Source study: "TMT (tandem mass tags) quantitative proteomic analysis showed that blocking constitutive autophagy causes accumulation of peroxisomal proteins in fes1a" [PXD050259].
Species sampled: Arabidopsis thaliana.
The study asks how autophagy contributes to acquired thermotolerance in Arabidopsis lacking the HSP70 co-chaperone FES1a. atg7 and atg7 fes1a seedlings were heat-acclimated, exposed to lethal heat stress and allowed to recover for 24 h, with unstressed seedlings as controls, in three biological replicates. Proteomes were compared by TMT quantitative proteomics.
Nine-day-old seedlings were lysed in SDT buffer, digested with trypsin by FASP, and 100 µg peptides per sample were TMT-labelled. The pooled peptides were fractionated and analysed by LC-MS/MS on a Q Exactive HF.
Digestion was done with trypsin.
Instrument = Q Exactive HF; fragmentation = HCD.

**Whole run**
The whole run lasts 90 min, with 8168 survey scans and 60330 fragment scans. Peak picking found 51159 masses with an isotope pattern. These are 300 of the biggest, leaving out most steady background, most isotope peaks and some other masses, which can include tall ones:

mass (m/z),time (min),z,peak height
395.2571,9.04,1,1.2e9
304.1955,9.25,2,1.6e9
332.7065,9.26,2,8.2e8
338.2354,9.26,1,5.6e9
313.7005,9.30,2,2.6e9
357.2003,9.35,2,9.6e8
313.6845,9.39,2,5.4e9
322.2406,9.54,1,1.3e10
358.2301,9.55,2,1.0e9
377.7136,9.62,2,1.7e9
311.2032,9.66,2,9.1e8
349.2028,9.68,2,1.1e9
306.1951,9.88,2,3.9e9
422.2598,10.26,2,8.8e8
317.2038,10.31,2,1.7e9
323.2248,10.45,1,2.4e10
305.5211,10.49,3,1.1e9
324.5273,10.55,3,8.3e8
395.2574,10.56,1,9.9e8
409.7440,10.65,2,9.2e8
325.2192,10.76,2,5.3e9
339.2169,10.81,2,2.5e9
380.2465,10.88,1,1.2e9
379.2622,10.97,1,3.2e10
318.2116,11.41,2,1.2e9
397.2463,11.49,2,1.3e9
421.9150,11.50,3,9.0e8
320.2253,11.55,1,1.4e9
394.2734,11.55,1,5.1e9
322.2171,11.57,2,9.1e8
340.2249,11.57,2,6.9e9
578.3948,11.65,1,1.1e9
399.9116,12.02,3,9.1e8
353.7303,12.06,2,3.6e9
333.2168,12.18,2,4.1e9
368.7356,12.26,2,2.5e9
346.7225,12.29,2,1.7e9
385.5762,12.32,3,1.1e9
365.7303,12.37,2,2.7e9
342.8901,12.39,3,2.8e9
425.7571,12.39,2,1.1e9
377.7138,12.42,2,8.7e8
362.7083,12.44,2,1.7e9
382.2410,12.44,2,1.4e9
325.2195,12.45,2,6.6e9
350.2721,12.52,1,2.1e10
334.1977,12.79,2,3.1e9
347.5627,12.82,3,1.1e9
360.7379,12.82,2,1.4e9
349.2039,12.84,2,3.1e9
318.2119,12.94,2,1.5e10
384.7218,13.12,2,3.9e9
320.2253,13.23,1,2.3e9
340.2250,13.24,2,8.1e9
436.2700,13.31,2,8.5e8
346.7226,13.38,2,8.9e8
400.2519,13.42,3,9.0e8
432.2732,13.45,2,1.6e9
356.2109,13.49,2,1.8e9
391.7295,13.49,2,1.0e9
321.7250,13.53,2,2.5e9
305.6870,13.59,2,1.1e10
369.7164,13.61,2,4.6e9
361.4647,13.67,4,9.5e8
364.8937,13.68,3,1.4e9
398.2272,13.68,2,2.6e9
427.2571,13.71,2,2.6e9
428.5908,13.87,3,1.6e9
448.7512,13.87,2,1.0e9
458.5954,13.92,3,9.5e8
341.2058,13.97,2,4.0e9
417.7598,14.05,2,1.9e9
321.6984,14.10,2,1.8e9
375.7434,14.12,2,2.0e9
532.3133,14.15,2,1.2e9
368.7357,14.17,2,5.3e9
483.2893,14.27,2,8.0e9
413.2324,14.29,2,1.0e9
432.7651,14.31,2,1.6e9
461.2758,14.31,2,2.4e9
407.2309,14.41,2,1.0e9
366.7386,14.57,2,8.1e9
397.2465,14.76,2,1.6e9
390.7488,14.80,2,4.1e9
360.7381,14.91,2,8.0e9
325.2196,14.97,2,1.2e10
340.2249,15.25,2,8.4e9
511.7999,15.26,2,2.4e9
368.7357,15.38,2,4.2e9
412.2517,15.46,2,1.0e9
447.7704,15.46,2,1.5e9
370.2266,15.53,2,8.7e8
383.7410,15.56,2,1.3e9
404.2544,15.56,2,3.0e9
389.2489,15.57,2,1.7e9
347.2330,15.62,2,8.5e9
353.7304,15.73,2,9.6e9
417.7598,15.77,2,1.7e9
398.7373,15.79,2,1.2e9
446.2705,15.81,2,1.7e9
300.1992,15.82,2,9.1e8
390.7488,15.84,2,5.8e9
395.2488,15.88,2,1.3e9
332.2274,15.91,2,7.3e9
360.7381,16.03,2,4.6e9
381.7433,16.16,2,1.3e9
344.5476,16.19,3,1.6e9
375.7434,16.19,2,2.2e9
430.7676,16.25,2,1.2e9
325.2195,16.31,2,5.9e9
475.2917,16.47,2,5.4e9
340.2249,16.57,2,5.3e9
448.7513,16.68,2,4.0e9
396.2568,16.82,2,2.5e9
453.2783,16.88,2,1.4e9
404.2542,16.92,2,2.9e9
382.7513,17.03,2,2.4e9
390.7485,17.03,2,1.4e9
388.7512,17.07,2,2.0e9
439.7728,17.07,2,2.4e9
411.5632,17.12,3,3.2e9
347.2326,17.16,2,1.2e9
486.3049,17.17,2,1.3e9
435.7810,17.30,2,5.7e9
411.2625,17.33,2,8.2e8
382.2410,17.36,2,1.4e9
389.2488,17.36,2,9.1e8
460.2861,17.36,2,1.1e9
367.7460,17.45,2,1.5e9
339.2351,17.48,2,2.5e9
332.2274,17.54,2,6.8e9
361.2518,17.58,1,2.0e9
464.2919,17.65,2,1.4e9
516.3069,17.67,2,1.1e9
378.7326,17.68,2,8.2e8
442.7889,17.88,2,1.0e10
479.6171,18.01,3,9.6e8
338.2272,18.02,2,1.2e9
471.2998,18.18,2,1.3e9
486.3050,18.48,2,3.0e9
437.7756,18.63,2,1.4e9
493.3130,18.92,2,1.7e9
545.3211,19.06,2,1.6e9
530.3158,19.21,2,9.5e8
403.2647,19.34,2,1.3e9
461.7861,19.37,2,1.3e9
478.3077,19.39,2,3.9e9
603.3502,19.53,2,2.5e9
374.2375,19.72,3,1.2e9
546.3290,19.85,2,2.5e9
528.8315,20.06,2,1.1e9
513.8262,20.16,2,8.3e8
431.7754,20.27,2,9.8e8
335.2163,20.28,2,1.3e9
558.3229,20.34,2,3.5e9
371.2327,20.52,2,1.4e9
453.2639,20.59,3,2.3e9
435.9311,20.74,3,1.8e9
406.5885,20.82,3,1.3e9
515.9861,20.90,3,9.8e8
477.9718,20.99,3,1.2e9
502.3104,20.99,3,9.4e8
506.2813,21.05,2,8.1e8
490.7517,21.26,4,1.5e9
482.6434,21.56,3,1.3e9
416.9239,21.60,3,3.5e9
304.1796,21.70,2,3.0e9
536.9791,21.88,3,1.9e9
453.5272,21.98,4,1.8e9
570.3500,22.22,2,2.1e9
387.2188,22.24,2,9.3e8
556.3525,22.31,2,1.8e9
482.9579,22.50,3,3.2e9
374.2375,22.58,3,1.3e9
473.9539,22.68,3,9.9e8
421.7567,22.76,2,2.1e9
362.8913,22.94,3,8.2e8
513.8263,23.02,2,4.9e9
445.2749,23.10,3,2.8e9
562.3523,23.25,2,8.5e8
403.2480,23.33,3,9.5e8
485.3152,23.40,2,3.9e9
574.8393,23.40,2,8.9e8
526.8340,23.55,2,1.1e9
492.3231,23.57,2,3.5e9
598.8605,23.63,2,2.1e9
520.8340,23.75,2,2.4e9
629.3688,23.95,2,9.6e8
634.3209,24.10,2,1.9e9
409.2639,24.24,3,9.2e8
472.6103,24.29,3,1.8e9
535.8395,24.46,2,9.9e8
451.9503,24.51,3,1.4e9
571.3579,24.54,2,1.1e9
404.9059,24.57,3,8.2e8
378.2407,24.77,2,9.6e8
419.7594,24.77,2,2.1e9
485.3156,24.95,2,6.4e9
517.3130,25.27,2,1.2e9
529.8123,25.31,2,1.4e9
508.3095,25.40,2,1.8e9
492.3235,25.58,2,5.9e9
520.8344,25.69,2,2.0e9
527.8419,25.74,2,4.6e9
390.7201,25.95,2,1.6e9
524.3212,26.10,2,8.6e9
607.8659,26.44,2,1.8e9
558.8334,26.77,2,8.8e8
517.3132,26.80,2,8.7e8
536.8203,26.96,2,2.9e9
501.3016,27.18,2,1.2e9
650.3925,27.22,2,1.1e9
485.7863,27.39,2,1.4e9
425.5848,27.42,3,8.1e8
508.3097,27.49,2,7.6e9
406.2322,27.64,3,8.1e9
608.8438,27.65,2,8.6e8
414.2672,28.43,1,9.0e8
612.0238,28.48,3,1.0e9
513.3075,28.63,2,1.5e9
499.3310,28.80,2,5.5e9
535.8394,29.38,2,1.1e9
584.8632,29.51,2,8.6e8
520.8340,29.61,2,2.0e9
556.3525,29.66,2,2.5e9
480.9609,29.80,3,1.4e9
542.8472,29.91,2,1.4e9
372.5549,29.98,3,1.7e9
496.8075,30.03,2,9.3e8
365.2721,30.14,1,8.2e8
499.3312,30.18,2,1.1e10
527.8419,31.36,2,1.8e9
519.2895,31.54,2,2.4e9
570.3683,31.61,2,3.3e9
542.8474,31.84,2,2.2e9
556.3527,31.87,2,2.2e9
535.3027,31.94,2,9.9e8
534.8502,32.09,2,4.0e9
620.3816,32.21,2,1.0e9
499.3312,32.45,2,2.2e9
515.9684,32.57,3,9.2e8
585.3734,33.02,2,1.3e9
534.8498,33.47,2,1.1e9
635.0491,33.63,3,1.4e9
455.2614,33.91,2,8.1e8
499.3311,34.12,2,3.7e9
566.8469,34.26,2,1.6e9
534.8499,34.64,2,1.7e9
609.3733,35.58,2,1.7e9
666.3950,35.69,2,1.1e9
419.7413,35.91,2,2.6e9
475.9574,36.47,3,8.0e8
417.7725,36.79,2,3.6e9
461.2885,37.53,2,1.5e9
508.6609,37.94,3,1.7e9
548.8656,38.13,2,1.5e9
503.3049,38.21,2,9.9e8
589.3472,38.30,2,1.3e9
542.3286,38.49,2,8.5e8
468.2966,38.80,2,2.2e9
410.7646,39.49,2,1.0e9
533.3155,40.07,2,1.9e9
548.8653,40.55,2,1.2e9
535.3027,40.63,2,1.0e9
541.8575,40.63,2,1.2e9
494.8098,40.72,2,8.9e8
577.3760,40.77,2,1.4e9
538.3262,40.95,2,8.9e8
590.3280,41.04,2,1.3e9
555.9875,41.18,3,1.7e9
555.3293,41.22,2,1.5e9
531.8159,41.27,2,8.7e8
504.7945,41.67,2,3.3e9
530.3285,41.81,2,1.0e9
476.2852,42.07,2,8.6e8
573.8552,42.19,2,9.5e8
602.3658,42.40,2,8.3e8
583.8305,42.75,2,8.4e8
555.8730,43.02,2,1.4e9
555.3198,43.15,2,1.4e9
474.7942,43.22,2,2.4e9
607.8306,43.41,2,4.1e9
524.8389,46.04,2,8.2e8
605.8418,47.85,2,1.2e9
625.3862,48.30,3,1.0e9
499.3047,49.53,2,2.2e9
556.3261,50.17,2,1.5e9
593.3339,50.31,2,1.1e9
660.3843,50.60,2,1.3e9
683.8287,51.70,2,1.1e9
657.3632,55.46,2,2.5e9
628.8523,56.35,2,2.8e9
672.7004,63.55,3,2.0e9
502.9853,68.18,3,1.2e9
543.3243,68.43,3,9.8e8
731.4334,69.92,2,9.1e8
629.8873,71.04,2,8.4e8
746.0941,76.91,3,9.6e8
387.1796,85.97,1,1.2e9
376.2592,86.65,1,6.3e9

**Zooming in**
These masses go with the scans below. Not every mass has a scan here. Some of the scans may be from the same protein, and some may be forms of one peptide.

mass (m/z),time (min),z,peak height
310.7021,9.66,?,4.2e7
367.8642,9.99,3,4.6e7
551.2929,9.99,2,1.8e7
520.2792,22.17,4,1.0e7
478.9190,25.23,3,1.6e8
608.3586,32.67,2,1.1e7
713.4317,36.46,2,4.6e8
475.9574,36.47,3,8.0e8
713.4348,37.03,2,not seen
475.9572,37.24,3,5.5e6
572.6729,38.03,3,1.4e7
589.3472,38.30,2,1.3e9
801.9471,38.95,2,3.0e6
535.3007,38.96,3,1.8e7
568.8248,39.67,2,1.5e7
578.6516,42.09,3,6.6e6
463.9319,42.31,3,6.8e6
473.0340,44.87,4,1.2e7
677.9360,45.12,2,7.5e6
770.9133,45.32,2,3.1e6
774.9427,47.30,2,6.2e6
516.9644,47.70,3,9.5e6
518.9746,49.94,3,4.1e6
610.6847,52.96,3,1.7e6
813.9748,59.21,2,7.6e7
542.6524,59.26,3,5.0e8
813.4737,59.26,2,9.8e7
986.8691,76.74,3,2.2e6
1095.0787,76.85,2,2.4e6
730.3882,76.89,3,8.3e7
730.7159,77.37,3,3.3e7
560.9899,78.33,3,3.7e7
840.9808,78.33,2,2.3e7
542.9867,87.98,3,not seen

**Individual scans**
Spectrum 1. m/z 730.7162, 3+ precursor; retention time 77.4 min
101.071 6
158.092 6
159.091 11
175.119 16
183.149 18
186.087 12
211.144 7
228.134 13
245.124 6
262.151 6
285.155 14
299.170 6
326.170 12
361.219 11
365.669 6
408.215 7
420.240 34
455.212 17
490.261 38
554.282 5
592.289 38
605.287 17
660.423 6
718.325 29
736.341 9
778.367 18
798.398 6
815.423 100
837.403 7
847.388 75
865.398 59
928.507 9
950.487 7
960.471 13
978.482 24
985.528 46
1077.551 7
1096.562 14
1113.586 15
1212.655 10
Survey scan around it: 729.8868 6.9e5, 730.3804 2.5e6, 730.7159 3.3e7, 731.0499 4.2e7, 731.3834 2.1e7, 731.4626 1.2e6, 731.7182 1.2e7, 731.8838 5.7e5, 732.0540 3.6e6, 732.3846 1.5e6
Top candidate: (tmtpro)-N(deam)GDWSIVQGLPIDEVSR
Estimated confidence: very strong
From: Malate dehydrogenase 1, cytoplasmic (MDH1, P93819)
Annotated peaks: {"imm Q": 101.071, "y1-NH3": 158.092, "imm W": 159.091, "y1": 175.119, "internal LP-CO": 183.149, "internal QG": 186.087, "internal LP": 211.144, "internal VQ": 228.134, "y2-NH3": 245.124, "y2": 262.151, "internal VQG": 285.155, "internal QGL": 299.170, "internal PID": 326.170, "y3": 361.219, "y7(2+)": 408.215, "b1": 420.240, "internal PIDE": 455.212, "y4": 490.261, "internal PIDEV": 554.282, "b3": 592.289, "y5": 605.287, "b4": 778.367, "y7-NH3": 798.398, "y7": 815.423, "a5": 837.403, "b5-H2O": 847.388, "b5": 865.398, "y8": 928.507, "a6": 950.487, "b6-H2O": 960.471, "b6": 978.482, "y9": 985.528, "b7": 1077.551, "y10-NH3": 1096.562, "y10": 1113.586, "y11": 1212.655}

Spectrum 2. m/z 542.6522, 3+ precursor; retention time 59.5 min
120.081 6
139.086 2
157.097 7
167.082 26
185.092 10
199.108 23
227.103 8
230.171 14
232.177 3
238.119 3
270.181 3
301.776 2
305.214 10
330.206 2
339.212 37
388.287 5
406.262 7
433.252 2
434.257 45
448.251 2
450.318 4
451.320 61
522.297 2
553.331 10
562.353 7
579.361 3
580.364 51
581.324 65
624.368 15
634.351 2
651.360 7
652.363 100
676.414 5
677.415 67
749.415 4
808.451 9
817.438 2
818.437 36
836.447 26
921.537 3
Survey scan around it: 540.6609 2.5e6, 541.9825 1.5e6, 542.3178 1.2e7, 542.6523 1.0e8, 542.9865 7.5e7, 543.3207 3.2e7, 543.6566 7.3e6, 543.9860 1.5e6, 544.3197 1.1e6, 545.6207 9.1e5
Top candidate: (tmtpro)-EFAPSIPEK(tmtpro)
Estimated confidence: very strong
From: Malate dehydrogenase 1, cytoplasmic (MDH1, P93819) (or a close relative)
Annotated peaks: {"imm F": 120.081, "internal PS-CO": 157.097, "internal PS-H2O": 167.082, "internal PS": 185.092, "internal PE-CO": 199.108, "internal PE": 227.103, "intact tag": 305.214, "y3-H2O(2+)": 330.206, "y3(2+)": 339.212, "a1": 406.262, "b1": 434.257, "y1": 451.320, "a2": 553.331, "y2-H2O": 562.353, "y2": 580.364, "b2": 581.324, "a3": 624.368, "b3-H2O": 634.351, "b3": 652.363, "y3": 677.415, "b4": 749.415, "a5": 808.451, "b5-H2O": 818.437, "b5": 836.447}

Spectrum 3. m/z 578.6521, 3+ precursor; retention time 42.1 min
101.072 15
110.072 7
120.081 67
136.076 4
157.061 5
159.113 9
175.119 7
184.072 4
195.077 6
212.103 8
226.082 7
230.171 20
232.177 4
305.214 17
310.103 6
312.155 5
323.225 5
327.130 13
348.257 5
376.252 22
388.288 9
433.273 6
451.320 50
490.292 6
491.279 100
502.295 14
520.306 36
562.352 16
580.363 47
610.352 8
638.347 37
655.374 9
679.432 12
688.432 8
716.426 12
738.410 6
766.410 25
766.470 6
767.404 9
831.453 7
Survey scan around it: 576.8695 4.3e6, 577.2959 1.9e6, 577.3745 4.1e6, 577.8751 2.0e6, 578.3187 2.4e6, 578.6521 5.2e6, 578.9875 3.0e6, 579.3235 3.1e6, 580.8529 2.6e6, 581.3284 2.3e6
Top candidate: (tmtpro)-ADFQNSSVEK(tmtpro) at M+1
Estimated confidence: very strong
From: Cullin-associated NEDD8-dissociated protein 1 (CAND1, Q8L5Y6)
Annotated peaks: {"imm Q": 101.072, "imm F": 120.081, "intact tag": 305.214, "a1": 348.257, "b1": 376.252, "y1": 451.320, "b2": 491.279, "y2-H2O": 562.352, "y2": 580.363, "a3": 610.352, "b3": 638.347, "y3": 679.432, "a4": 738.410, "b4": 766.410, "y4": 766.470}

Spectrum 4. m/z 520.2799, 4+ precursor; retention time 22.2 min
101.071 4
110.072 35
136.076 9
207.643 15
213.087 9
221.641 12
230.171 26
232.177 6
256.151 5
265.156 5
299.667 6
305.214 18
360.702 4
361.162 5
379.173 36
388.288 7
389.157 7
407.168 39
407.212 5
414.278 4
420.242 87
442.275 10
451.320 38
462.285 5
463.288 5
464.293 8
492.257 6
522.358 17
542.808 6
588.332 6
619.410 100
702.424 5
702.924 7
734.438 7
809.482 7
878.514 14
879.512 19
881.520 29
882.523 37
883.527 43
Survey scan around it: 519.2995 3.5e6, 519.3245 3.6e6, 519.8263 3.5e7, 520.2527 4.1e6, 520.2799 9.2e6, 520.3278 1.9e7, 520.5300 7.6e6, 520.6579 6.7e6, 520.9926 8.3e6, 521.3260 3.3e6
Top candidate: (tmtpro)-HSSSQYPDVNHAK(tmtpro)
Estimated confidence: weak
From: Malate dehydrogenase 1, cytoplasmic (MDH1, P93819), if the peptide is right
Annotated peaks: {"imm Q": 101.071, "imm H": 110.072, "imm Y": 136.076, "b1(2+)": 221.641, "b2-H2O(2+)": 256.151, "b2(2+)": 265.156, "b3-H2O(2+)": 299.667, "intact tag": 305.214, "b5-H2O(2+)": 407.212, "a1": 414.278, "b1": 442.275, "y1": 451.320, "y2": 522.358, "y7(2+)": 542.808}

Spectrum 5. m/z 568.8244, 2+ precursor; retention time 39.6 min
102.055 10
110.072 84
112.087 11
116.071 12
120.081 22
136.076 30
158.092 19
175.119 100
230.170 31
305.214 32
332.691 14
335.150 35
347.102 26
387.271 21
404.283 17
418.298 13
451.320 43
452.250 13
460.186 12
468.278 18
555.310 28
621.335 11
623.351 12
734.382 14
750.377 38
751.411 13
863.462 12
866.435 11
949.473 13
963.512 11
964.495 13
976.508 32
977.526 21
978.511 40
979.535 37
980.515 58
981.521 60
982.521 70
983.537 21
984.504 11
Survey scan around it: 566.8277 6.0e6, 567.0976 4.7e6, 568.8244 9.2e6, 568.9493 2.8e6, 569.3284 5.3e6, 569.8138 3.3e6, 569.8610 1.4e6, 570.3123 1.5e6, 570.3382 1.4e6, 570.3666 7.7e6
Top candidate: (tmtpro)-VC(cam)GELVR
Estimated confidence: strong
Not ruled out: (tmtpro)-VC(cam)GEIVR (very weak)
From: Cullin-associated NEDD8-dissociated protein 1 (CAND1, Q8L5Y6) (or a close relative)
Annotated peaks, taking the likeliest candidate: {"imm E": 102.055, "imm R-NH3": 112.087, "y1-NH3": 158.092, "y1": 175.119, "intact tag": 305.214, "y3": 387.271, "b1": 404.283, "b3": 621.335, "b4": 750.377, "b5": 863.462}

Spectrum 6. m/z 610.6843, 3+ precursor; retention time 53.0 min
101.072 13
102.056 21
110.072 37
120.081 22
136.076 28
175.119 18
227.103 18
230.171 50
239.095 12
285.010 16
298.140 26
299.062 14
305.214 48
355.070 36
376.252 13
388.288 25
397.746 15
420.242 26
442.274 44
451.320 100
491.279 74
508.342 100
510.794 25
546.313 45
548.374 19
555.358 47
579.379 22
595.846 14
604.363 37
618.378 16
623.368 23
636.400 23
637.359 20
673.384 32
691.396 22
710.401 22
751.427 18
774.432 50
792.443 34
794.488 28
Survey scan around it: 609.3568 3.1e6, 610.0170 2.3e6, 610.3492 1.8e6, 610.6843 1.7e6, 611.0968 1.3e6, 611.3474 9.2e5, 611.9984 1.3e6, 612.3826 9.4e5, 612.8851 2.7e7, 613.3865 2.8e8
Top candidate: (tmtpro)-DAISTLATN(deam)GAGK(tmtpro) at M+2
Estimated confidence: strong
From: Fasciclin-like arabinogalactan protein 10 (FLA10, Q9LZX4)
Annotated peaks: {"intact tag": 305.214, "b1": 420.242, "y1": 451.320, "b2": 491.279, "y2": 508.342, "y3": 579.379, "b3": 604.363, "y4": 636.400, "b4-H2O": 673.384, "b4": 691.396, "y5": 751.427, "b5-H2O": 774.432, "b5": 792.443}

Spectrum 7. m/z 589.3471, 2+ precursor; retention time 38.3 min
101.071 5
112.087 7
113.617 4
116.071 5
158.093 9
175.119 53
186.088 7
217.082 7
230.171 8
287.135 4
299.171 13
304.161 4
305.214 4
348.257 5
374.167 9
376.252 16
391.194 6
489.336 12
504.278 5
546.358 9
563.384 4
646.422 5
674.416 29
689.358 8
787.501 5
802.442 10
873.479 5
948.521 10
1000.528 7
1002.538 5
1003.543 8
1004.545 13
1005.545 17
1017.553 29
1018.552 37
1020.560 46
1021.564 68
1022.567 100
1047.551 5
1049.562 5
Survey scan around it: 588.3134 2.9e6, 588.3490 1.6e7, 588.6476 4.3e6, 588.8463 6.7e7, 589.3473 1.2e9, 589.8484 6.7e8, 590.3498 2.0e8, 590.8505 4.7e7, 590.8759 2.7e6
Top candidate: (tmtpro)-ALGQISER
Estimated confidence: very strong
From: Malate dehydrogenase 1, cytoplasmic (MDH1, P93819)
Annotated peaks: {"imm Q": 101.071, "imm R-NH3": 112.087, "y1-NH3": 158.093, "y1": 175.119, "y2-NH3": 287.135, "internal LGQ": 299.171, "y2": 304.161, "intact tag": 305.214, "a1": 348.257, "y3-NH3": 374.167, "b1": 376.252, "y3": 391.194, "b2": 489.336, "y4": 504.278, "b3": 546.358, "a4": 646.422, "b4": 674.416, "y6": 689.358, "b5": 787.501, "y7": 802.442}

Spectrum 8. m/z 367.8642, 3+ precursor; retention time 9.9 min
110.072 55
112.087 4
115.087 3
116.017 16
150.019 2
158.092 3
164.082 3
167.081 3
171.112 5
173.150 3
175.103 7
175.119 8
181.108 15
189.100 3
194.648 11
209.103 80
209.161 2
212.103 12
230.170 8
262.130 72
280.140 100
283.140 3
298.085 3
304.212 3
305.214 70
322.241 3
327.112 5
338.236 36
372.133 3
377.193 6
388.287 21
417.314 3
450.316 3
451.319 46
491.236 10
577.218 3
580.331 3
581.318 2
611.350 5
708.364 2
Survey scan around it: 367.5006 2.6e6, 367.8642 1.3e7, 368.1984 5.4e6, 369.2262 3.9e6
Top candidate: HAAPNC(cam)K(tmtpro)
Estimated confidence: strong
From: Malate dehydrogenase 1, cytoplasmic (MDH1, P93819) (or a close relative)
Annotated peaks: {"imm H": 110.072, "a2": 181.108, "b4(2+)": 189.100, "b2": 209.103, "internal PN": 212.103, "b3-H2O": 262.130, "b3": 280.140, "internal APN": 283.140, "intact tag": 305.214, "internal PNC(cam)": 372.133, "b4": 377.193, "y1": 451.319, "b5": 491.236, "y2": 611.350, "y3-NH3": 708.364}

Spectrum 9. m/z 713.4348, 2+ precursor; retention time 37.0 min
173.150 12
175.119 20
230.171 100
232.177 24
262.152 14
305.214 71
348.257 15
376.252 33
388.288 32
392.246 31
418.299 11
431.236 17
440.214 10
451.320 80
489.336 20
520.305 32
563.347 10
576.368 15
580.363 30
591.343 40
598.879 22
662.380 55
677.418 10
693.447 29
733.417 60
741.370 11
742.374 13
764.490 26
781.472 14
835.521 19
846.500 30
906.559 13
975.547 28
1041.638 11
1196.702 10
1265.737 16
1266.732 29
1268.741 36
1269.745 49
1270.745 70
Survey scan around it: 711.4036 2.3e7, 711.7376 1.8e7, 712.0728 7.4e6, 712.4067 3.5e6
Top candidate: (tmtpro)-SQAAALEK(tmtpro)
Estimated confidence: very strong
From: Malate dehydrogenase 1, cytoplasmic (MDH1, P93819)
Annotated peaks: {"intact tag": 305.214, "b1": 392.246, "y1": 451.320, "b2": 520.305, "a3": 563.347, "y2": 580.363, "b3": 591.343, "b4": 662.380, "y3": 693.447, "b5": 733.417, "y4": 764.490, "y5": 835.521, "b6": 846.500, "y6": 906.559, "b7": 975.547}

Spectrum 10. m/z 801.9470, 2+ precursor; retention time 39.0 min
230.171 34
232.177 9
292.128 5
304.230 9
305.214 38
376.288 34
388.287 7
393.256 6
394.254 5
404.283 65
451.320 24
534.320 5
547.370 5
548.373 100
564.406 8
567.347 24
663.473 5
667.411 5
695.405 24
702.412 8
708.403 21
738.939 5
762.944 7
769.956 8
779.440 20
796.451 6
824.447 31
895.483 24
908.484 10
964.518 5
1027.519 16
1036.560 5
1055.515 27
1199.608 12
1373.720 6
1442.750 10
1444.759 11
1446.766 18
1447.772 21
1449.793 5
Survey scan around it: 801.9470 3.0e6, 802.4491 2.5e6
Top candidate: (tmtpro)-VYQEAC(cam)PK(tmtpro)
Estimated confidence: very strong
From: Cullin-associated NEDD8-dissociated protein 1 (CAND1, Q8L5Y6)
Annotated peaks: {"internal YQ": 292.128, "intact tag": 305.214, "a1": 376.288, "b1": 404.283, "y1": 451.320, "y2": 548.373, "b2": 567.347, "a3": 667.411, "b3": 695.405, "y3": 708.403, "y4": 779.440, "a4": 796.451, "b4": 824.447, "b5": 895.483, "y5": 908.484, "a6": 1027.519, "b6": 1055.515, "y7": 1199.608}

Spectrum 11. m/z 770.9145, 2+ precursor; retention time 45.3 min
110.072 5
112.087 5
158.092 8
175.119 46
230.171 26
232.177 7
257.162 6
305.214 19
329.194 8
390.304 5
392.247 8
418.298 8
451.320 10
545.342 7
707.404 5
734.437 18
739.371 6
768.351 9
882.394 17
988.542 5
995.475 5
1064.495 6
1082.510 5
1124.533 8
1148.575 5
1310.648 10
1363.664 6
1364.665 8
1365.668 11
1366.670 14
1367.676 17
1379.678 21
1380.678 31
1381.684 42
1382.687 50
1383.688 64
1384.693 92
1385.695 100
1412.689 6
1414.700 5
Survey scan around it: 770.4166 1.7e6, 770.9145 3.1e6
Top candidate: (tmtpro)-SC(cam)SENISLAVR at M+1
Estimated confidence: very strong
From: Cullin-associated NEDD8-dissociated protein 1 (CAND1, Q8L5Y6)
Annotated peaks: {"imm R-NH3": 112.087, "y1-NH3": 158.092, "y1": 175.119, "y2-NH3": 257.162, "intact tag": 305.214, "b1": 392.247, "y5": 545.342, "b4": 768.351, "b5": 882.394, "y9": 988.542, "b6": 995.475, "b7-H2O": 1064.495, "b7": 1082.510, "y10": 1148.575}

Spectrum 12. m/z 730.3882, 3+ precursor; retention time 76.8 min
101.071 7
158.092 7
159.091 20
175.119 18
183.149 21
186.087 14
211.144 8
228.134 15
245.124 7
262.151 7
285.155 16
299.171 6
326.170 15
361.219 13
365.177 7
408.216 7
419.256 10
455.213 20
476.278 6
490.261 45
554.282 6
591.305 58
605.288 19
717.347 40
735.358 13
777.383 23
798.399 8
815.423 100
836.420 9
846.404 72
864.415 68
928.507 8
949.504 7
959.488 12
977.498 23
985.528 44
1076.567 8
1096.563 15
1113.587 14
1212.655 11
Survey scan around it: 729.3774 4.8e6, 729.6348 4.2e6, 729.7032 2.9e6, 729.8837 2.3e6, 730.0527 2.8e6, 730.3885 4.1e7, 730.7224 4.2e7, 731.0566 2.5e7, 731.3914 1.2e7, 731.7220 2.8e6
Against scan 1, this peptide measures about 0.98 Da lighter. Recurring here: that scan's y4, y5, y7, y7(2+), y8, y9, y10 and y11. Moved by the same mass: that scan's b1 to 419.256, b3 to 591.305, b4 to 777.383, b5 to 864.415, b6 to 977.498.
Top candidate: (tmtpro)-NGDWSIVQGLPIDEVSR
Estimated confidence: very strong
From: Malate dehydrogenase 1, cytoplasmic (MDH1, P93819)
Annotated peaks: {"imm Q": 101.071, "y1-NH3": 158.092, "imm W": 159.091, "y1": 175.119, "internal LP-CO": 183.149, "internal QG": 186.087, "internal LP": 211.144, "internal VQ": 228.134, "y2-NH3": 245.124, "y2": 262.151, "internal VQG": 285.155, "internal QGL": 299.171, "internal PID": 326.170, "y3": 361.219, "y7(2+)": 408.216, "b1": 419.256, "internal PIDE": 455.213, "b2": 476.278, "y4": 490.261, "internal PIDEV": 554.282, "b3": 591.305, "y5": 605.288, "b4": 777.383, "y7-NH3": 798.399, "y7": 815.423, "a5": 836.420, "b5-H2O": 846.404, "b5": 864.415, "y8": 928.507, "a6": 949.504, "b6-H2O": 959.488, "b6": 977.498, "y9": 985.528, "b7": 1076.567, "y10-NH3": 1096.563, "y10": 1113.587, "y11": 1212.655}

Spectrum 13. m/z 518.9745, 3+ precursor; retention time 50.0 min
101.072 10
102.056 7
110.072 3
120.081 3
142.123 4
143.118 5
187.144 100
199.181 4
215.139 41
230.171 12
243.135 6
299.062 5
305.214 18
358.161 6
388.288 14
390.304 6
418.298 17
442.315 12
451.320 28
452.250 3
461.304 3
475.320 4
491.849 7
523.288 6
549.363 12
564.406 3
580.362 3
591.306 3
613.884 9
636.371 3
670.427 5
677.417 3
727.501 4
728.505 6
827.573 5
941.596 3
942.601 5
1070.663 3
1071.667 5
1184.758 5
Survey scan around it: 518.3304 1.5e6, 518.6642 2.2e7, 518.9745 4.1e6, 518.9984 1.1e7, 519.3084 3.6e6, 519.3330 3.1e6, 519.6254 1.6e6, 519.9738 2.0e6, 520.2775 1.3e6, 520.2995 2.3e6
Top candidate: (tmtpro)-M(ox)ALIEPEK(tmtpro)
Estimated confidence: moderate
From: Cullin-associated NEDD8-dissociated protein 1 (CAND1, Q8L5Y6), if the peptide is right
Annotated peaks: {"imm E": 102.056, "intact tag": 305.214, "y1": 451.320, "b1": 452.250, "b2": 523.288, "y2": 580.362, "b3": 636.371, "y3": 677.417}

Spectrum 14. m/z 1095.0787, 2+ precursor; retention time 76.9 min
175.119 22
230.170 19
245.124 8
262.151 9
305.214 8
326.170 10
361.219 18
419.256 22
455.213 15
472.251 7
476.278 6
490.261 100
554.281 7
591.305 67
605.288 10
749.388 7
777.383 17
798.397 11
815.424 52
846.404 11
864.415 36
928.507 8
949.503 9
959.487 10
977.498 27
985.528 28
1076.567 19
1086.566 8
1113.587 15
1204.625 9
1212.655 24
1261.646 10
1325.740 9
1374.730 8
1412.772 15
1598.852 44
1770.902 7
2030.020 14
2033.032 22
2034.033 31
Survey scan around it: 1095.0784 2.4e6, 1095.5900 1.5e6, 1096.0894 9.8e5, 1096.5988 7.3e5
The same neutral mass as scan 12, in a different charge state and at about the same time. Shared peaks include scan 12's y3, y4, y5, y7, y8, y9, y10 and y11.
Top candidate: (tmtpro)-NGDWSIVQGLPIDEVSR
Estimated confidence: very strong
From: Malate dehydrogenase 1, cytoplasmic (MDH1, P93819)
Annotated peaks: {"y1": 175.119, "y2-NH3": 245.124, "y2": 262.151, "intact tag": 305.214, "internal PID": 326.170, "y3": 361.219, "b1": 419.256, "internal PIDE": 455.213, "y4-H2O": 472.251, "b2": 476.278, "y4": 490.261, "internal PIDEV": 554.281, "b3": 591.305, "y5": 605.288, "a4": 749.388, "b4": 777.383, "y7-NH3": 798.397, "y7": 815.424, "b5-H2O": 846.404, "b5": 864.415, "y8": 928.507, "a6": 949.503, "b6-H2O": 959.487, "b6": 977.498, "y9": 985.528, "b7": 1076.567, "p-NH3(2+)": 1086.566, "y10": 1113.587, "b8": 1204.625, "y11": 1212.655, "b9": 1261.646, "y12": 1325.740, "b10": 1374.730, "y13": 1412.772, "y14": 1598.852, "y16": 1770.902}

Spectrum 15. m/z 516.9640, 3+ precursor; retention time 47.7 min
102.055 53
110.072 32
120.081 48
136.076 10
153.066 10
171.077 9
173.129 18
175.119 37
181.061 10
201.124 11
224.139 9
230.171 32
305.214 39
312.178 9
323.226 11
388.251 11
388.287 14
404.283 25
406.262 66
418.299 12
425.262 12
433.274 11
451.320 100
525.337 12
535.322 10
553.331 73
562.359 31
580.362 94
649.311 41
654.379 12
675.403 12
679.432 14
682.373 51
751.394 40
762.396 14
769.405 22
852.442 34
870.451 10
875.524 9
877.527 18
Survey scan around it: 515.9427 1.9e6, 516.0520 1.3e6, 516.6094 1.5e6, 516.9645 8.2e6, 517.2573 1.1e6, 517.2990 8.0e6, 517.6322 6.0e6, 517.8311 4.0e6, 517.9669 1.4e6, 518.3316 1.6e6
Top candidate: (tmtpro)-TFESTVEK(tmtpro)
Estimated confidence: very strong
From: Fasciclin-like arabinogalactan protein 10 (FLA10, Q9LZX4)
Annotated peaks: {"imm E": 102.055, "imm F": 120.081, "internal TV-CO": 173.129, "internal TV": 201.124, "intact tag": 305.214, "b1": 406.262, "y1": 451.320, "a2": 525.337, "b2-H2O": 535.322, "b2": 553.331, "y2": 580.362, "a3": 654.379, "y3": 679.432, "b3": 682.373, "b4-H2O": 751.394, "b4": 769.405, "b5-H2O": 852.442, "b5": 870.451}

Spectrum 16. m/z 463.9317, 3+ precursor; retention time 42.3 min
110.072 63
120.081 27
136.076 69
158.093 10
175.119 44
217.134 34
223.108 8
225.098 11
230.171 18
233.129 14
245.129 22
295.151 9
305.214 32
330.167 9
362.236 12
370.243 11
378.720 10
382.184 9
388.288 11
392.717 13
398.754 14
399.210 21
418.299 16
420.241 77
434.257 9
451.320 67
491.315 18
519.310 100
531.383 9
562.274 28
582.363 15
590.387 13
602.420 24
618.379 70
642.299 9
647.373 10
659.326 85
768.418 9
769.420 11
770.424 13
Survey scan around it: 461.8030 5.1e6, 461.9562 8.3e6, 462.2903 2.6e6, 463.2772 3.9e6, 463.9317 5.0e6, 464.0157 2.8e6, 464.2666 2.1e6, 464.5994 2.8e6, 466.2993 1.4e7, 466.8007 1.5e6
Top candidate: (tmtpro)-DVVIPYSHR
Estimated confidence: very strong
From: Probable arabinosyltransferase ARAD1 (ARAD1, Q6DBG8)
Annotated peaks: {"imm H": 110.072, "imm Y": 136.076, "y1-NH3": 158.093, "y1": 175.119, "internal SH": 225.098, "y2-NH3": 295.151, "intact tag": 305.214, "y5(2+)": 330.167, "y3-NH3": 382.184, "y3": 399.210, "b1": 420.241, "a2": 491.315, "b2": 519.310, "y4": 562.274, "a3": 590.387, "b3": 618.379, "y5-NH3": 642.299, "y5": 659.326}

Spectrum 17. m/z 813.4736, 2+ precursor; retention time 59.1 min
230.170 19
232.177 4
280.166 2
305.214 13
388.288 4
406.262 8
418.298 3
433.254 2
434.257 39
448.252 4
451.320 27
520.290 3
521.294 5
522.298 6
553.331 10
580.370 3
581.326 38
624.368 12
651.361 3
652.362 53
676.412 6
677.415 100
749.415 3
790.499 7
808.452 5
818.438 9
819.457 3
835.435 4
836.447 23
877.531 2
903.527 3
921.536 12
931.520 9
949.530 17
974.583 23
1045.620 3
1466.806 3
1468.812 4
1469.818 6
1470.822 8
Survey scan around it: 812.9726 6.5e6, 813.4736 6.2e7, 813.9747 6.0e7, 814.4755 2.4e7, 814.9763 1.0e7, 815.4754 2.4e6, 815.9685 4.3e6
The same neutral mass as scan 2, in a different charge state and at about the same time. The peaks in common include scan 2's b1, b2, b3, b4, b5, y1 and y3.
Top candidate: (tmtpro)-EFAPSIPEK(tmtpro)
Estimated confidence: very strong
From: Malate dehydrogenase 1, cytoplasmic (MDH1, P93819) (or a close relative)
Annotated peaks: {"intact tag": 305.214, "a1": 406.262, "b1": 434.257, "y1": 451.320, "a2": 553.331, "b2": 581.326, "a3": 624.368, "b3": 652.362, "y3": 677.415, "b4": 749.415, "y4": 790.499, "a5": 808.452, "b5-H2O": 818.438, "b5": 836.447, "y5": 877.531, "a6": 921.536, "b6-H2O": 931.520, "b6": 949.530, "y6": 974.583, "y7": 1045.620}

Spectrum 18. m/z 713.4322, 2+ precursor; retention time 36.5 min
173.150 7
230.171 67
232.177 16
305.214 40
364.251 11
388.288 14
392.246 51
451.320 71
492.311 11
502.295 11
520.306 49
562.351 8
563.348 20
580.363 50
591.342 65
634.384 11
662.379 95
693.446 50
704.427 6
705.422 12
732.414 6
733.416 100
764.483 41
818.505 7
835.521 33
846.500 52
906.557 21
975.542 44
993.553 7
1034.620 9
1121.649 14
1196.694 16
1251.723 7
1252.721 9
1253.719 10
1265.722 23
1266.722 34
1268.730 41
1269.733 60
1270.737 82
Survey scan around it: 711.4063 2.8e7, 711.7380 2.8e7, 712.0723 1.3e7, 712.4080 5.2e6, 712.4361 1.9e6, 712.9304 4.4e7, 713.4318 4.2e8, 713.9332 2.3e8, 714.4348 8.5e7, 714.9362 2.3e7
Same precursor as scan 9. Shared peaks include that scan's b6, b7, y1, y2, y3, y4, y5 and y6.
Top candidate: (tmtpro)-SQAAALEK(tmtpro)
Estimated confidence: very strong
From: Malate dehydrogenase 1, cytoplasmic (MDH1, P93819)
Annotated peaks: {"intact tag": 305.214, "a1": 364.251, "b1": 392.246, "y1": 451.320, "a2": 492.311, "b2-H2O": 502.295, "b2": 520.306, "y2-H2O": 562.351, "a3": 563.348, "y2": 580.363, "b3": 591.342, "a4": 634.384, "b4": 662.379, "y3": 693.446, "p-H2O(2+)": 704.427, "a5": 705.422, "b5": 733.416, "y4": 764.483, "a6": 818.505, "y5": 835.521, "b6": 846.500, "y6": 906.557, "b7": 975.542, "y7": 1034.620}

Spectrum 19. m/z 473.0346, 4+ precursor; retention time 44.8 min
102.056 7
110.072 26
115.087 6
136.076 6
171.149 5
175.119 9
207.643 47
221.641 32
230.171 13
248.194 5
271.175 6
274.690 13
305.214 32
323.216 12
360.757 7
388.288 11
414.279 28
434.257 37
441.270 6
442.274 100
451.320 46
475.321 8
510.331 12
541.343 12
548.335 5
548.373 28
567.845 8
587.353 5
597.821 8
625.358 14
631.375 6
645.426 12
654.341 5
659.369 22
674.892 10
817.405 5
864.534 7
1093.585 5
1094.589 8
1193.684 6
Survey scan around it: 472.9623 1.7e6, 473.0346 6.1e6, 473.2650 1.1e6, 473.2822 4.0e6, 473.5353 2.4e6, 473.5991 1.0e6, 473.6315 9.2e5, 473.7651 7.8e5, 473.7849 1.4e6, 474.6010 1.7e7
Top candidate: (tmtpro)-HVVDDGLELRK(tmtpro)
Estimated confidence: very strong
From: Cullin-associated NEDD8-dissociated protein 1 (CAND1, Q8L5Y6)
Annotated peaks: {"imm E": 102.056, "imm H": 110.072, "b1(2+)": 221.641, "b2(2+)": 271.175, "intact tag": 305.214, "y3(2+)": 360.757, "a1": 414.279, "b1": 442.274, "y1": 451.320, "y6(2+)": 510.331, "b2": 541.343, "y7(2+)": 567.845, "y8(2+)": 625.358, "y9(2+)": 674.892}

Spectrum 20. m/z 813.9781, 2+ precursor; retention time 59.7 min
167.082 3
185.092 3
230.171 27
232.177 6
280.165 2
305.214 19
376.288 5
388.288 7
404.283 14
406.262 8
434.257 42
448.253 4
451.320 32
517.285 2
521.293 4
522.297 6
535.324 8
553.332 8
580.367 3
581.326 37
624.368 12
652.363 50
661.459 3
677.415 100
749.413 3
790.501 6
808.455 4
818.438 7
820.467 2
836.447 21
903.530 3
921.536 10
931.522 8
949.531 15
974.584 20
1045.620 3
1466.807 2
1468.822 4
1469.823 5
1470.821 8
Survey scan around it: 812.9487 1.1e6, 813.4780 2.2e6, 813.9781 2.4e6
Top candidate: (tmtpro)-EFAPSIPEK(tmtpro) at M+1
Estimated confidence: very strong
From: Malate dehydrogenase 1, cytoplasmic (MDH1, P93819) (or a close relative)
Annotated peaks: {"internal PS-H2O": 167.082, "internal PS": 185.092, "intact tag": 305.214, "a1": 406.262, "b1": 434.257, "y1": 451.320, "a2": 553.332, "y2": 580.367, "b2": 581.326, "a3": 624.368, "b3": 652.363, "y3": 677.415, "b4": 749.413, "y4": 790.501, "a5": 808.455, "b5-H2O": 818.438, "b5": 836.447, "a6": 921.536, "b6-H2O": 931.522, "b6": 949.531, "y6": 974.584, "y7": 1045.620}

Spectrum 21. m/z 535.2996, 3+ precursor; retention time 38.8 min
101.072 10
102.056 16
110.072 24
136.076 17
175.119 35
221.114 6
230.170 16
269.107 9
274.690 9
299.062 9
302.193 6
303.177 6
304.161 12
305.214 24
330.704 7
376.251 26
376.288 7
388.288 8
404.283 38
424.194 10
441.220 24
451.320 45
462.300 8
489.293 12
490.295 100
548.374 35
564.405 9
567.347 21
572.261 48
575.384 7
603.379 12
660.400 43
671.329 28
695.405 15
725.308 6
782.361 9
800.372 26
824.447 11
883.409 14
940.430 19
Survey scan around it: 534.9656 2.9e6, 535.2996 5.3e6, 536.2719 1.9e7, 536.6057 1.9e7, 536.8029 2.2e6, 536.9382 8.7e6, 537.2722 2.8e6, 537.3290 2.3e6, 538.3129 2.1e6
Top candidate: (tmtpro)-VYQEAC(cam)PK(tmtpro) at M+1
Estimated confidence: very strong
From: Cullin-associated NEDD8-dissociated protein 1 (CAND1, Q8L5Y6)
Annotated peaks: {"imm Q": 101.072, "imm E": 102.056, "imm Y": 136.076, "y2(2+)": 274.690, "intact tag": 305.214, "a1": 376.288, "b1": 404.283, "y1": 451.320, "y2": 548.374, "b2": 567.347, "b3": 695.405, "b4": 824.447}

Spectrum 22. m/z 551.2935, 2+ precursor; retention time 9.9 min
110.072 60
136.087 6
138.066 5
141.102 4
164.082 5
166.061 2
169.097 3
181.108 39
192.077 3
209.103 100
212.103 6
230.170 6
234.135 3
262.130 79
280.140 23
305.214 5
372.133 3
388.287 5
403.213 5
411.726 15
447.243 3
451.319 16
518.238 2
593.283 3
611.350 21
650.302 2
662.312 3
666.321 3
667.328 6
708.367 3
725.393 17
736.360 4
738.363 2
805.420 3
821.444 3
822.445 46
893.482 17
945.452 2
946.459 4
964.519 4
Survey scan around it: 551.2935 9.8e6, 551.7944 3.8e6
The same neutral mass as scan 8, in a different charge state and at about the same time. The peaks in common include that scan's b2, b3, y1 and y2.
Top candidate: HAAPNC(cam)K(tmtpro)
Estimated confidence: very strong
From: Malate dehydrogenase 1, cytoplasmic (MDH1, P93819) (or a close relative)
Annotated peaks: {"imm H": 110.072, "internal AP-CO": 141.102, "internal AP": 169.097, "a2": 181.108, "b2": 209.103, "internal PN": 212.103, "b3-H2O": 262.130, "b3": 280.140, "intact tag": 305.214, "internal PNC(cam)": 372.133, "y4-NH3(2+)": 403.213, "y4(2+)": 411.726, "y5(2+)": 447.243, "y1": 451.319, "y2": 611.350, "y3-NH3": 708.367, "y3": 725.393, "y4-NH3": 805.420, "y4": 822.445, "y5": 893.482, "y6": 964.519}

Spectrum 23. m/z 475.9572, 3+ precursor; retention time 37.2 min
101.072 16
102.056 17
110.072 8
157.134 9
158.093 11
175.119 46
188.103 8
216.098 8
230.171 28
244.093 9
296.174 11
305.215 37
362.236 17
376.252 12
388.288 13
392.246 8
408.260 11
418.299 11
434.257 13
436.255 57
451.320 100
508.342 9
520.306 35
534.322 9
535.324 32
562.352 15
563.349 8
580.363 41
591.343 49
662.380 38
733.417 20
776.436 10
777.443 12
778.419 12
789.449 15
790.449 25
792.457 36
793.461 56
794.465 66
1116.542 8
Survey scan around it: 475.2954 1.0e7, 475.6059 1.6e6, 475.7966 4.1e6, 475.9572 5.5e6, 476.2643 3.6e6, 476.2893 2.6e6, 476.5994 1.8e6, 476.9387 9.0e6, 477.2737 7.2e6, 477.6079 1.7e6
The same neutral mass as scan 18, in a different charge state. Recurring here: that scan's b1, b2, b3, b4, b5, y1 and y2.
Top candidate: (tmtpro)-SQAAALEK(tmtpro)
Estimated confidence: very strong
From: Malate dehydrogenase 1, cytoplasmic (MDH1, P93819)
Annotated peaks: {"imm Q": 101.072, "imm E": 102.056, "intact tag": 305.215, "b1": 392.246, "y1": 451.320, "b2": 520.306, "y2-H2O": 562.352, "a3": 563.349, "y2": 580.363, "b3": 591.343, "b4": 662.380, "b5": 733.417}

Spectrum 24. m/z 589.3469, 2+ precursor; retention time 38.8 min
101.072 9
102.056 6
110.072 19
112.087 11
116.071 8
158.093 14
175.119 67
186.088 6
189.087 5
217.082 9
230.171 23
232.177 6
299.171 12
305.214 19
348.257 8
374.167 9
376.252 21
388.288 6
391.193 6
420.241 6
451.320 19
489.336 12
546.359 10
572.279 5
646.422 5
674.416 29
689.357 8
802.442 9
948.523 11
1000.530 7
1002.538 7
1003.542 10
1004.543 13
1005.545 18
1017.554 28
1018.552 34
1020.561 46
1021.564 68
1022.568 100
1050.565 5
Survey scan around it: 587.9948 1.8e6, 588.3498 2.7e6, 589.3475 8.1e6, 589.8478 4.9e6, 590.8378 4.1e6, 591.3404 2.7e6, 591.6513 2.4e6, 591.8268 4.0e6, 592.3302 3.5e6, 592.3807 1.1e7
The same precursor as scan 7. Shared peaks include scan 7's b1, b2, b3, b4, y1, y3, y6 and y7.
Top candidate: (tmtpro)-ALGQISER
Estimated confidence: very strong
From: Malate dehydrogenase 1, cytoplasmic (MDH1, P93819)
Annotated peaks: {"imm Q": 101.072, "imm E": 102.056, "imm R-NH3": 112.087, "y1-NH3": 158.093, "y1": 175.119, "internal LGQ": 299.171, "intact tag": 305.214, "a1": 348.257, "y3-NH3": 374.167, "b1": 376.252, "y3": 391.193, "b2": 489.336, "b3": 546.359, "a4": 646.422, "b4": 674.416, "y6": 689.357, "y7": 802.442}

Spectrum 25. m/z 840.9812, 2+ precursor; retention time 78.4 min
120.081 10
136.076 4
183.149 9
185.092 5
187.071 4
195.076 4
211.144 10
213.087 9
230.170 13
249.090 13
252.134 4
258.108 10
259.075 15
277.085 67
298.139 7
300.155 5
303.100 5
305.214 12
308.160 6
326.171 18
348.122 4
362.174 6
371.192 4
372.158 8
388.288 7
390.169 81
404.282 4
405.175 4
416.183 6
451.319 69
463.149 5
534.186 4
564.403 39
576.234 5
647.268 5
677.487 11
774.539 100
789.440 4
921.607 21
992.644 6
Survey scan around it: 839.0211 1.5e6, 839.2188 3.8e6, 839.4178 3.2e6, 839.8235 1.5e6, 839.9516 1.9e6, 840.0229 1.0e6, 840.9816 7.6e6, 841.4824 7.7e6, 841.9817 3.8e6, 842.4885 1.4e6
Top candidate: M(ox)ELIDAAFPLLK(tmtpro)
Estimated confidence: very strong
From: Malate dehydrogenase 1, cytoplasmic (MDH1, P93819)
Annotated peaks: {"imm F": 120.081, "internal PL-CO": 183.149, "internal DA": 187.071, "internal PL": 211.144, "b2-CH4SO": 213.087, "a2": 249.090, "internal DAA": 258.108, "b2-H2O": 259.075, "b2": 277.085, "internal IDA": 300.155, "intact tag": 305.214, "b3-CH4SO": 326.171, "a3": 362.174, "internal IDAA": 371.192, "b3-H2O": 372.158, "b3": 390.169, "internal DAAF": 405.175, "y1": 451.319, "y2": 564.403, "y3": 677.487, "y4": 774.539, "y5": 921.607, "y6": 992.644}

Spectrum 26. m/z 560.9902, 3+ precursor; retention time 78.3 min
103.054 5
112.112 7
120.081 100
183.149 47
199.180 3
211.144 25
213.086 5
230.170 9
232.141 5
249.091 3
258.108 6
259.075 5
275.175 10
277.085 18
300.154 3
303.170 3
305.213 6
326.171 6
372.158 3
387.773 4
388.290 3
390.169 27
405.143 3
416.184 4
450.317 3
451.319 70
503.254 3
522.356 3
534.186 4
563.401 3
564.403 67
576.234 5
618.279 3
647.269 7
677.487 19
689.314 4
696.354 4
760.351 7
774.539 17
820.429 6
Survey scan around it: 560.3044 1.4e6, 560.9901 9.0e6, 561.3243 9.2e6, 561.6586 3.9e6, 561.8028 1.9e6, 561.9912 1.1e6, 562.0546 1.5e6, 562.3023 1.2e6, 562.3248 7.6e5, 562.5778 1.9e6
Same neutral mass as scan 25, at another charge and at about the same time. Shared peaks include that scan's b2, b3, y1, y2, y3 and y4.
Top candidate: M(ox)ELIDAAFPLLK(tmtpro)
Estimated confidence: very strong
From: Malate dehydrogenase 1, cytoplasmic (MDH1, P93819)
Annotated peaks: {"imm F": 120.081, "internal PL-CO": 183.149, "internal PL": 211.144, "b2-CH4SO": 213.086, "a2": 249.091, "internal DAA": 258.108, "b2-H2O": 259.075, "b2": 277.085, "internal IDA": 300.154, "intact tag": 305.213, "b3-CH4SO": 326.171, "b3-H2O": 372.158, "y4(2+)": 387.773, "b3": 390.169, "y1": 451.319, "b4": 503.254, "y2": 564.403, "b5": 618.279, "y3": 677.487, "b6": 689.314, "b7-CH4SO": 696.354, "b7": 760.351, "y4": 774.539}

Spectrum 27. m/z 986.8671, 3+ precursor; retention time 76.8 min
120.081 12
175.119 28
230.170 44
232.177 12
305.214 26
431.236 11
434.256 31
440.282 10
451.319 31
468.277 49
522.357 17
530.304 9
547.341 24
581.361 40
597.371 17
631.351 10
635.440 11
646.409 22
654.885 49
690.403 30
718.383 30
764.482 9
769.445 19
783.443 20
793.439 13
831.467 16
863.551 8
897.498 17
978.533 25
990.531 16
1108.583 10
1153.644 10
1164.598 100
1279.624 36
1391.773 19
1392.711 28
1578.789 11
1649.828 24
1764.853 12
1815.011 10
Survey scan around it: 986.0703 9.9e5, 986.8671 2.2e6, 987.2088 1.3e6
Top candidate: (tmtpro)-ELVK(tmtpro)DDAWLDGEFISTVQQR at M+1
Estimated confidence: very strong
From: Malate dehydrogenase 1, cytoplasmic (MDH1, P93819)
Annotated peaks: {"imm F": 120.081, "y1": 175.119, "intact tag": 305.214, "y3": 431.236, "b1": 434.256, "y4": 530.304, "b2": 547.341, "b5(2+)": 597.371, "y5": 631.351, "b3": 646.409, "b6(2+)": 654.885, "b7(2+)": 690.403, "y6": 718.383, "b8(2+)": 783.443, "y7": 831.467, "b10(2+)": 897.498, "y8": 978.533, "b12(2+)": 990.531, "y10": 1164.598, "y11": 1279.624, "y12": 1392.711, "y13": 1578.789, "y14": 1649.828, "y15": 1764.853}

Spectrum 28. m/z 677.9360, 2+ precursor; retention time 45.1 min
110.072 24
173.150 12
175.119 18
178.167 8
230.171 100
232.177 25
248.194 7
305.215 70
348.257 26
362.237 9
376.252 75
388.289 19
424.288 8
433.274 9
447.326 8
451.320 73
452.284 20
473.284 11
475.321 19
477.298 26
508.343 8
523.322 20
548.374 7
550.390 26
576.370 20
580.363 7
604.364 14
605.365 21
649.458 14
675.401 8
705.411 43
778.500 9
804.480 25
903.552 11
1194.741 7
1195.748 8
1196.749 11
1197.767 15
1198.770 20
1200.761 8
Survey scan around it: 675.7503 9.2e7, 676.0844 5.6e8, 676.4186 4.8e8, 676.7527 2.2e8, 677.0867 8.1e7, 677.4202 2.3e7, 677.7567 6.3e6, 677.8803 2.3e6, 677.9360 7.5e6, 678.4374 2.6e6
Top candidate: (tmtpro)-ATVEVVK(tmtpro) at M+1
Estimated confidence: very strong
From: Cullin-associated NEDD8-dissociated protein 1 (CAND1, Q8L5Y6)
Annotated peaks: {"intact tag": 305.215, "a1": 348.257, "b1": 376.252, "y1": 451.320, "b2": 477.298, "a3": 548.374, "y2": 550.390, "b3": 576.370, "y3": 649.458, "b4": 705.411, "y4": 778.500, "b5": 804.480, "b6": 903.552}

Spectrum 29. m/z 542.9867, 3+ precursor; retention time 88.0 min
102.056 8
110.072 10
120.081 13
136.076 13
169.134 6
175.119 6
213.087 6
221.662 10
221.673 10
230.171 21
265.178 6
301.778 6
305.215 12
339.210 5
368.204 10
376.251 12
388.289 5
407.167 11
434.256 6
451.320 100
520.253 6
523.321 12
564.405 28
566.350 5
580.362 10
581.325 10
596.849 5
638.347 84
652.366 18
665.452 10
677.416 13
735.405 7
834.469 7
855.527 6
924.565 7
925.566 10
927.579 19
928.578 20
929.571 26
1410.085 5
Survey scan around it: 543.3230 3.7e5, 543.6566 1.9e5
Top candidate: (tmtpro)-EFAPSIPEK(tmtpro) at M+1
Estimated confidence: very strong
From: Malate dehydrogenase 1, cytoplasmic (MDH1, P93819) (or a close relative)
Annotated peaks: {"imm E": 102.056, "imm F": 120.081, "intact tag": 305.215, "y3(2+)": 339.210, "b1": 434.256, "y1": 451.320, "y2": 580.362, "b2": 581.325, "y8(2+)": 596.849, "b3": 652.366, "y3": 677.416}

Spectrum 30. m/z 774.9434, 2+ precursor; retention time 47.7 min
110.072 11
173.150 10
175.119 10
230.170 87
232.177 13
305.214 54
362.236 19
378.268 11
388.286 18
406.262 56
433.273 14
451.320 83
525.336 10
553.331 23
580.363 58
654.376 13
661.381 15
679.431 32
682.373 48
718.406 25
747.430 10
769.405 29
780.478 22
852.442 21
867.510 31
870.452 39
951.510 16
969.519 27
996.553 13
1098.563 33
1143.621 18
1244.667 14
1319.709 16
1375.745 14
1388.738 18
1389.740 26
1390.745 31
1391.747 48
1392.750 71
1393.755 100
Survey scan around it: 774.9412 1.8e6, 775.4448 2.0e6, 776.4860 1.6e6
The same neutral mass as scan 15, at another charge and at about the same time. Recurring here: that scan's b1, b2, b3, b4, b5, y1, y2 and y3.
Top candidate: (tmtpro)-TFESTVEK(tmtpro)
Estimated confidence: very strong
From: Fasciclin-like arabinogalactan protein 10 (FLA10, Q9LZX4)
Annotated peaks: {"intact tag": 305.214, "a1": 378.268, "b1": 406.262, "y1": 451.320, "a2": 525.336, "b2": 553.331, "y2": 580.363, "a3": 654.376, "y3": 679.431, "b3": 682.373, "b4": 769.405, "y4": 780.478, "b5-H2O": 852.442, "y5": 867.510, "b5": 870.452, "b6-H2O": 951.510, "b6": 969.519, "y6": 996.553, "b7": 1098.563, "y7": 1143.621}

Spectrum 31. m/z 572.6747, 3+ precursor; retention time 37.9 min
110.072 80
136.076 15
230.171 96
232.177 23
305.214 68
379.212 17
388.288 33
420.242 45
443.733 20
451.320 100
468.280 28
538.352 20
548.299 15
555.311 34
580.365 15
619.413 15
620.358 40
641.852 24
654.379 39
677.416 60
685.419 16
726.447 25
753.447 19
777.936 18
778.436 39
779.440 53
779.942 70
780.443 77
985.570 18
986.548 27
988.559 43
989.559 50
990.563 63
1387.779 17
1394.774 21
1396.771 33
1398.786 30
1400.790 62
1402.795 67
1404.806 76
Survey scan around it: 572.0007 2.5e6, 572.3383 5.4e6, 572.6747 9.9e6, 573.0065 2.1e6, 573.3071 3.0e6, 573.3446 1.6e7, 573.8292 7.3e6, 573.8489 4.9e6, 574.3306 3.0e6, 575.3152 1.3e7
Top candidate: (tmtpro)-YSVVERPEK(tmtpro) at M+1
Estimated confidence: very strong
From: Cullin-associated NEDD8-dissociated protein 1 (CAND1, Q8L5Y6)
Annotated peaks: {"imm Y": 136.076, "intact tag": 305.214, "y1": 451.320, "b1": 468.280, "b2": 555.311, "y2": 580.365, "b3": 654.379, "y3": 677.416, "b4": 753.447}

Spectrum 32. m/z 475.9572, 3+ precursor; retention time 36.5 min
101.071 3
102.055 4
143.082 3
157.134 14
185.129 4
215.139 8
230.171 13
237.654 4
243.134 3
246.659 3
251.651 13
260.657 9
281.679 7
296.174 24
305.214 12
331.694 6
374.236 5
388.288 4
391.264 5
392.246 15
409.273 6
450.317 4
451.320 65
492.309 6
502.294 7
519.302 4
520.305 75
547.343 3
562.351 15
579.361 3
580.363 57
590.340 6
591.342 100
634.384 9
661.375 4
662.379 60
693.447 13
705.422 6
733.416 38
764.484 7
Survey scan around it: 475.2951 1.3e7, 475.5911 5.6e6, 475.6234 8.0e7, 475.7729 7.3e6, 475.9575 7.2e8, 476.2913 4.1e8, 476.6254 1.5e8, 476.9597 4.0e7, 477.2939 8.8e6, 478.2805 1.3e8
Same precursor as scan 23. Shared peaks include scan 23's b1, b2, b3, b4, b5, y1 and y2.
Top candidate: (tmtpro)-SQAAALEK(tmtpro)
Estimated confidence: very strong
From: Malate dehydrogenase 1, cytoplasmic (MDH1, P93819)
Annotated peaks: {"imm Q": 101.071, "imm E": 102.055, "internal AA": 143.082, "internal AL-CO": 157.134, "internal AL": 185.129, "internal LE-CO": 215.139, "internal LE": 243.134, "y2-H2O(2+)": 281.679, "intact tag": 305.214, "y4-NH3(2+)": 374.236, "b1": 392.246, "y1": 451.320, "a2": 492.309, "b2-H2O": 502.294, "b2": 520.305, "y2-H2O": 562.351, "y2": 580.363, "b3": 591.342, "a4": 634.384, "b4": 662.379, "y3": 693.447, "a5": 705.422, "b5": 733.416, "y4": 764.484}

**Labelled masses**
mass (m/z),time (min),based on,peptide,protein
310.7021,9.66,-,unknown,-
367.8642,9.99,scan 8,HAAPNC(cam)K(tmtpro),MDH1 (or a close relative)
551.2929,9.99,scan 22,HAAPNC(cam)K(tmtpro),MDH1 (or a close relative)
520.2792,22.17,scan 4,(tmtpro)-HSSSQYPDVNHAK(tmtpro) (uncertain),"MDH1, if the peptide is right"
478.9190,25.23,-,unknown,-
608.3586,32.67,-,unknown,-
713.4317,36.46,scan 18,(tmtpro)-SQAAALEK(tmtpro),MDH1
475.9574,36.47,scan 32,(tmtpro)-SQAAALEK(tmtpro),MDH1
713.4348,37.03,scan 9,(tmtpro)-SQAAALEK(tmtpro),MDH1
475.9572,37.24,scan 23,(tmtpro)-SQAAALEK(tmtpro),MDH1
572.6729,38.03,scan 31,(tmtpro)-YSVVERPEK(tmtpro) at M+1,CAND1
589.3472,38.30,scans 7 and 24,(tmtpro)-ALGQISER,MDH1
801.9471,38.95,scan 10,(tmtpro)-VYQEAC(cam)PK(tmtpro),CAND1
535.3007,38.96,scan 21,(tmtpro)-VYQEAC(cam)PK(tmtpro) at M+1,CAND1
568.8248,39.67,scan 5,(tmtpro)-VC(cam)GELVR,CAND1 (or a close relative)
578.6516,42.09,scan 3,(tmtpro)-ADFQNSSVEK(tmtpro) at M+1,CAND1
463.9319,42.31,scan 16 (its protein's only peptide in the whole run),(tmtpro)-DVVIPYSHR,ARAD1 (rests on one peptide)
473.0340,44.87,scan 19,(tmtpro)-HVVDDGLELRK(tmtpro),CAND1
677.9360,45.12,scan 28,(tmtpro)-ATVEVVK(tmtpro) at M+1,CAND1
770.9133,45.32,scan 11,(tmtpro)-SC(cam)SENISLAVR at M+1,CAND1
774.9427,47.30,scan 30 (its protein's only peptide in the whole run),(tmtpro)-TFESTVEK(tmtpro),FLA10 (rests on one peptide)
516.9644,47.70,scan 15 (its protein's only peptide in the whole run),(tmtpro)-TFESTVEK(tmtpro),FLA10 (rests on one peptide)
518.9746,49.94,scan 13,(tmtpro)-M(ox)ALIEPEK(tmtpro) (uncertain),"CAND1, if the peptide is right"
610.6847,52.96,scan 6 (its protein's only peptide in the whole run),(tmtpro)-DAISTLATN(deam)GAGK(tmtpro) at M+2,FLA10 (rests on one peptide)
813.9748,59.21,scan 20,(tmtpro)-EFAPSIPEK(tmtpro) at M+1,MDH1 (or a close relative)
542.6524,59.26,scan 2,(tmtpro)-EFAPSIPEK(tmtpro),MDH1 (or a close relative)
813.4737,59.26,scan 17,(tmtpro)-EFAPSIPEK(tmtpro),MDH1 (or a close relative)
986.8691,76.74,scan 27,(tmtpro)-ELVK(tmtpro)DDAWLDGEFISTVQQR at M+1,MDH1
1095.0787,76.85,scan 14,(tmtpro)-NGDWSIVQGLPIDEVSR,MDH1
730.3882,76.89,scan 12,(tmtpro)-NGDWSIVQGLPIDEVSR,MDH1
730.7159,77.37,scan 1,(tmtpro)-N(deam)GDWSIVQGLPIDEVSR,MDH1
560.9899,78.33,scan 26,M(ox)ELIDAAFPLLK(tmtpro),MDH1
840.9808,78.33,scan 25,M(ox)ELIDAAFPLLK(tmtpro),MDH1
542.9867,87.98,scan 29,(tmtpro)-EFAPSIPEK(tmtpro) at M+1,MDH1 (or a close relative)

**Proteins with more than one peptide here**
- Scans 1, 2, 7, 8, 9, 12, 14, 17, 18, 20, 22, 23, 24, 25, 26, 27, 29 and 32: 7 peptides of Malate dehydrogenase 1, cytoplasmic (MDH1, P93819). These scans cover residues 56-67, 112-126, 143-151, 164-171, 212-231 and 294-310 of its 332 residues. 2 of the peptides could also come from a close relative. Scan 4 may belong here too.
- Scans 3, 5, 10, 11, 19, 21, 28 and 31: 7 peptides of Cullin-associated NEDD8-dissociated protein 1 (CAND1, Q8L5Y6). These scans cover residues 210-216, 368-375, 535-541, 717-727, 922-931, 991-999 and 1073-1083 of its 1219 residues. 1 of the peptides could also come from a close relative. Scan 13 may belong here too.
- Scans 6, 15 and 30: 2 peptides of Fasciclin-like arabinogalactan protein 10 (FLA10, Q9LZX4). These scans cover residues 215-222 and 273-285 of its 422 residues.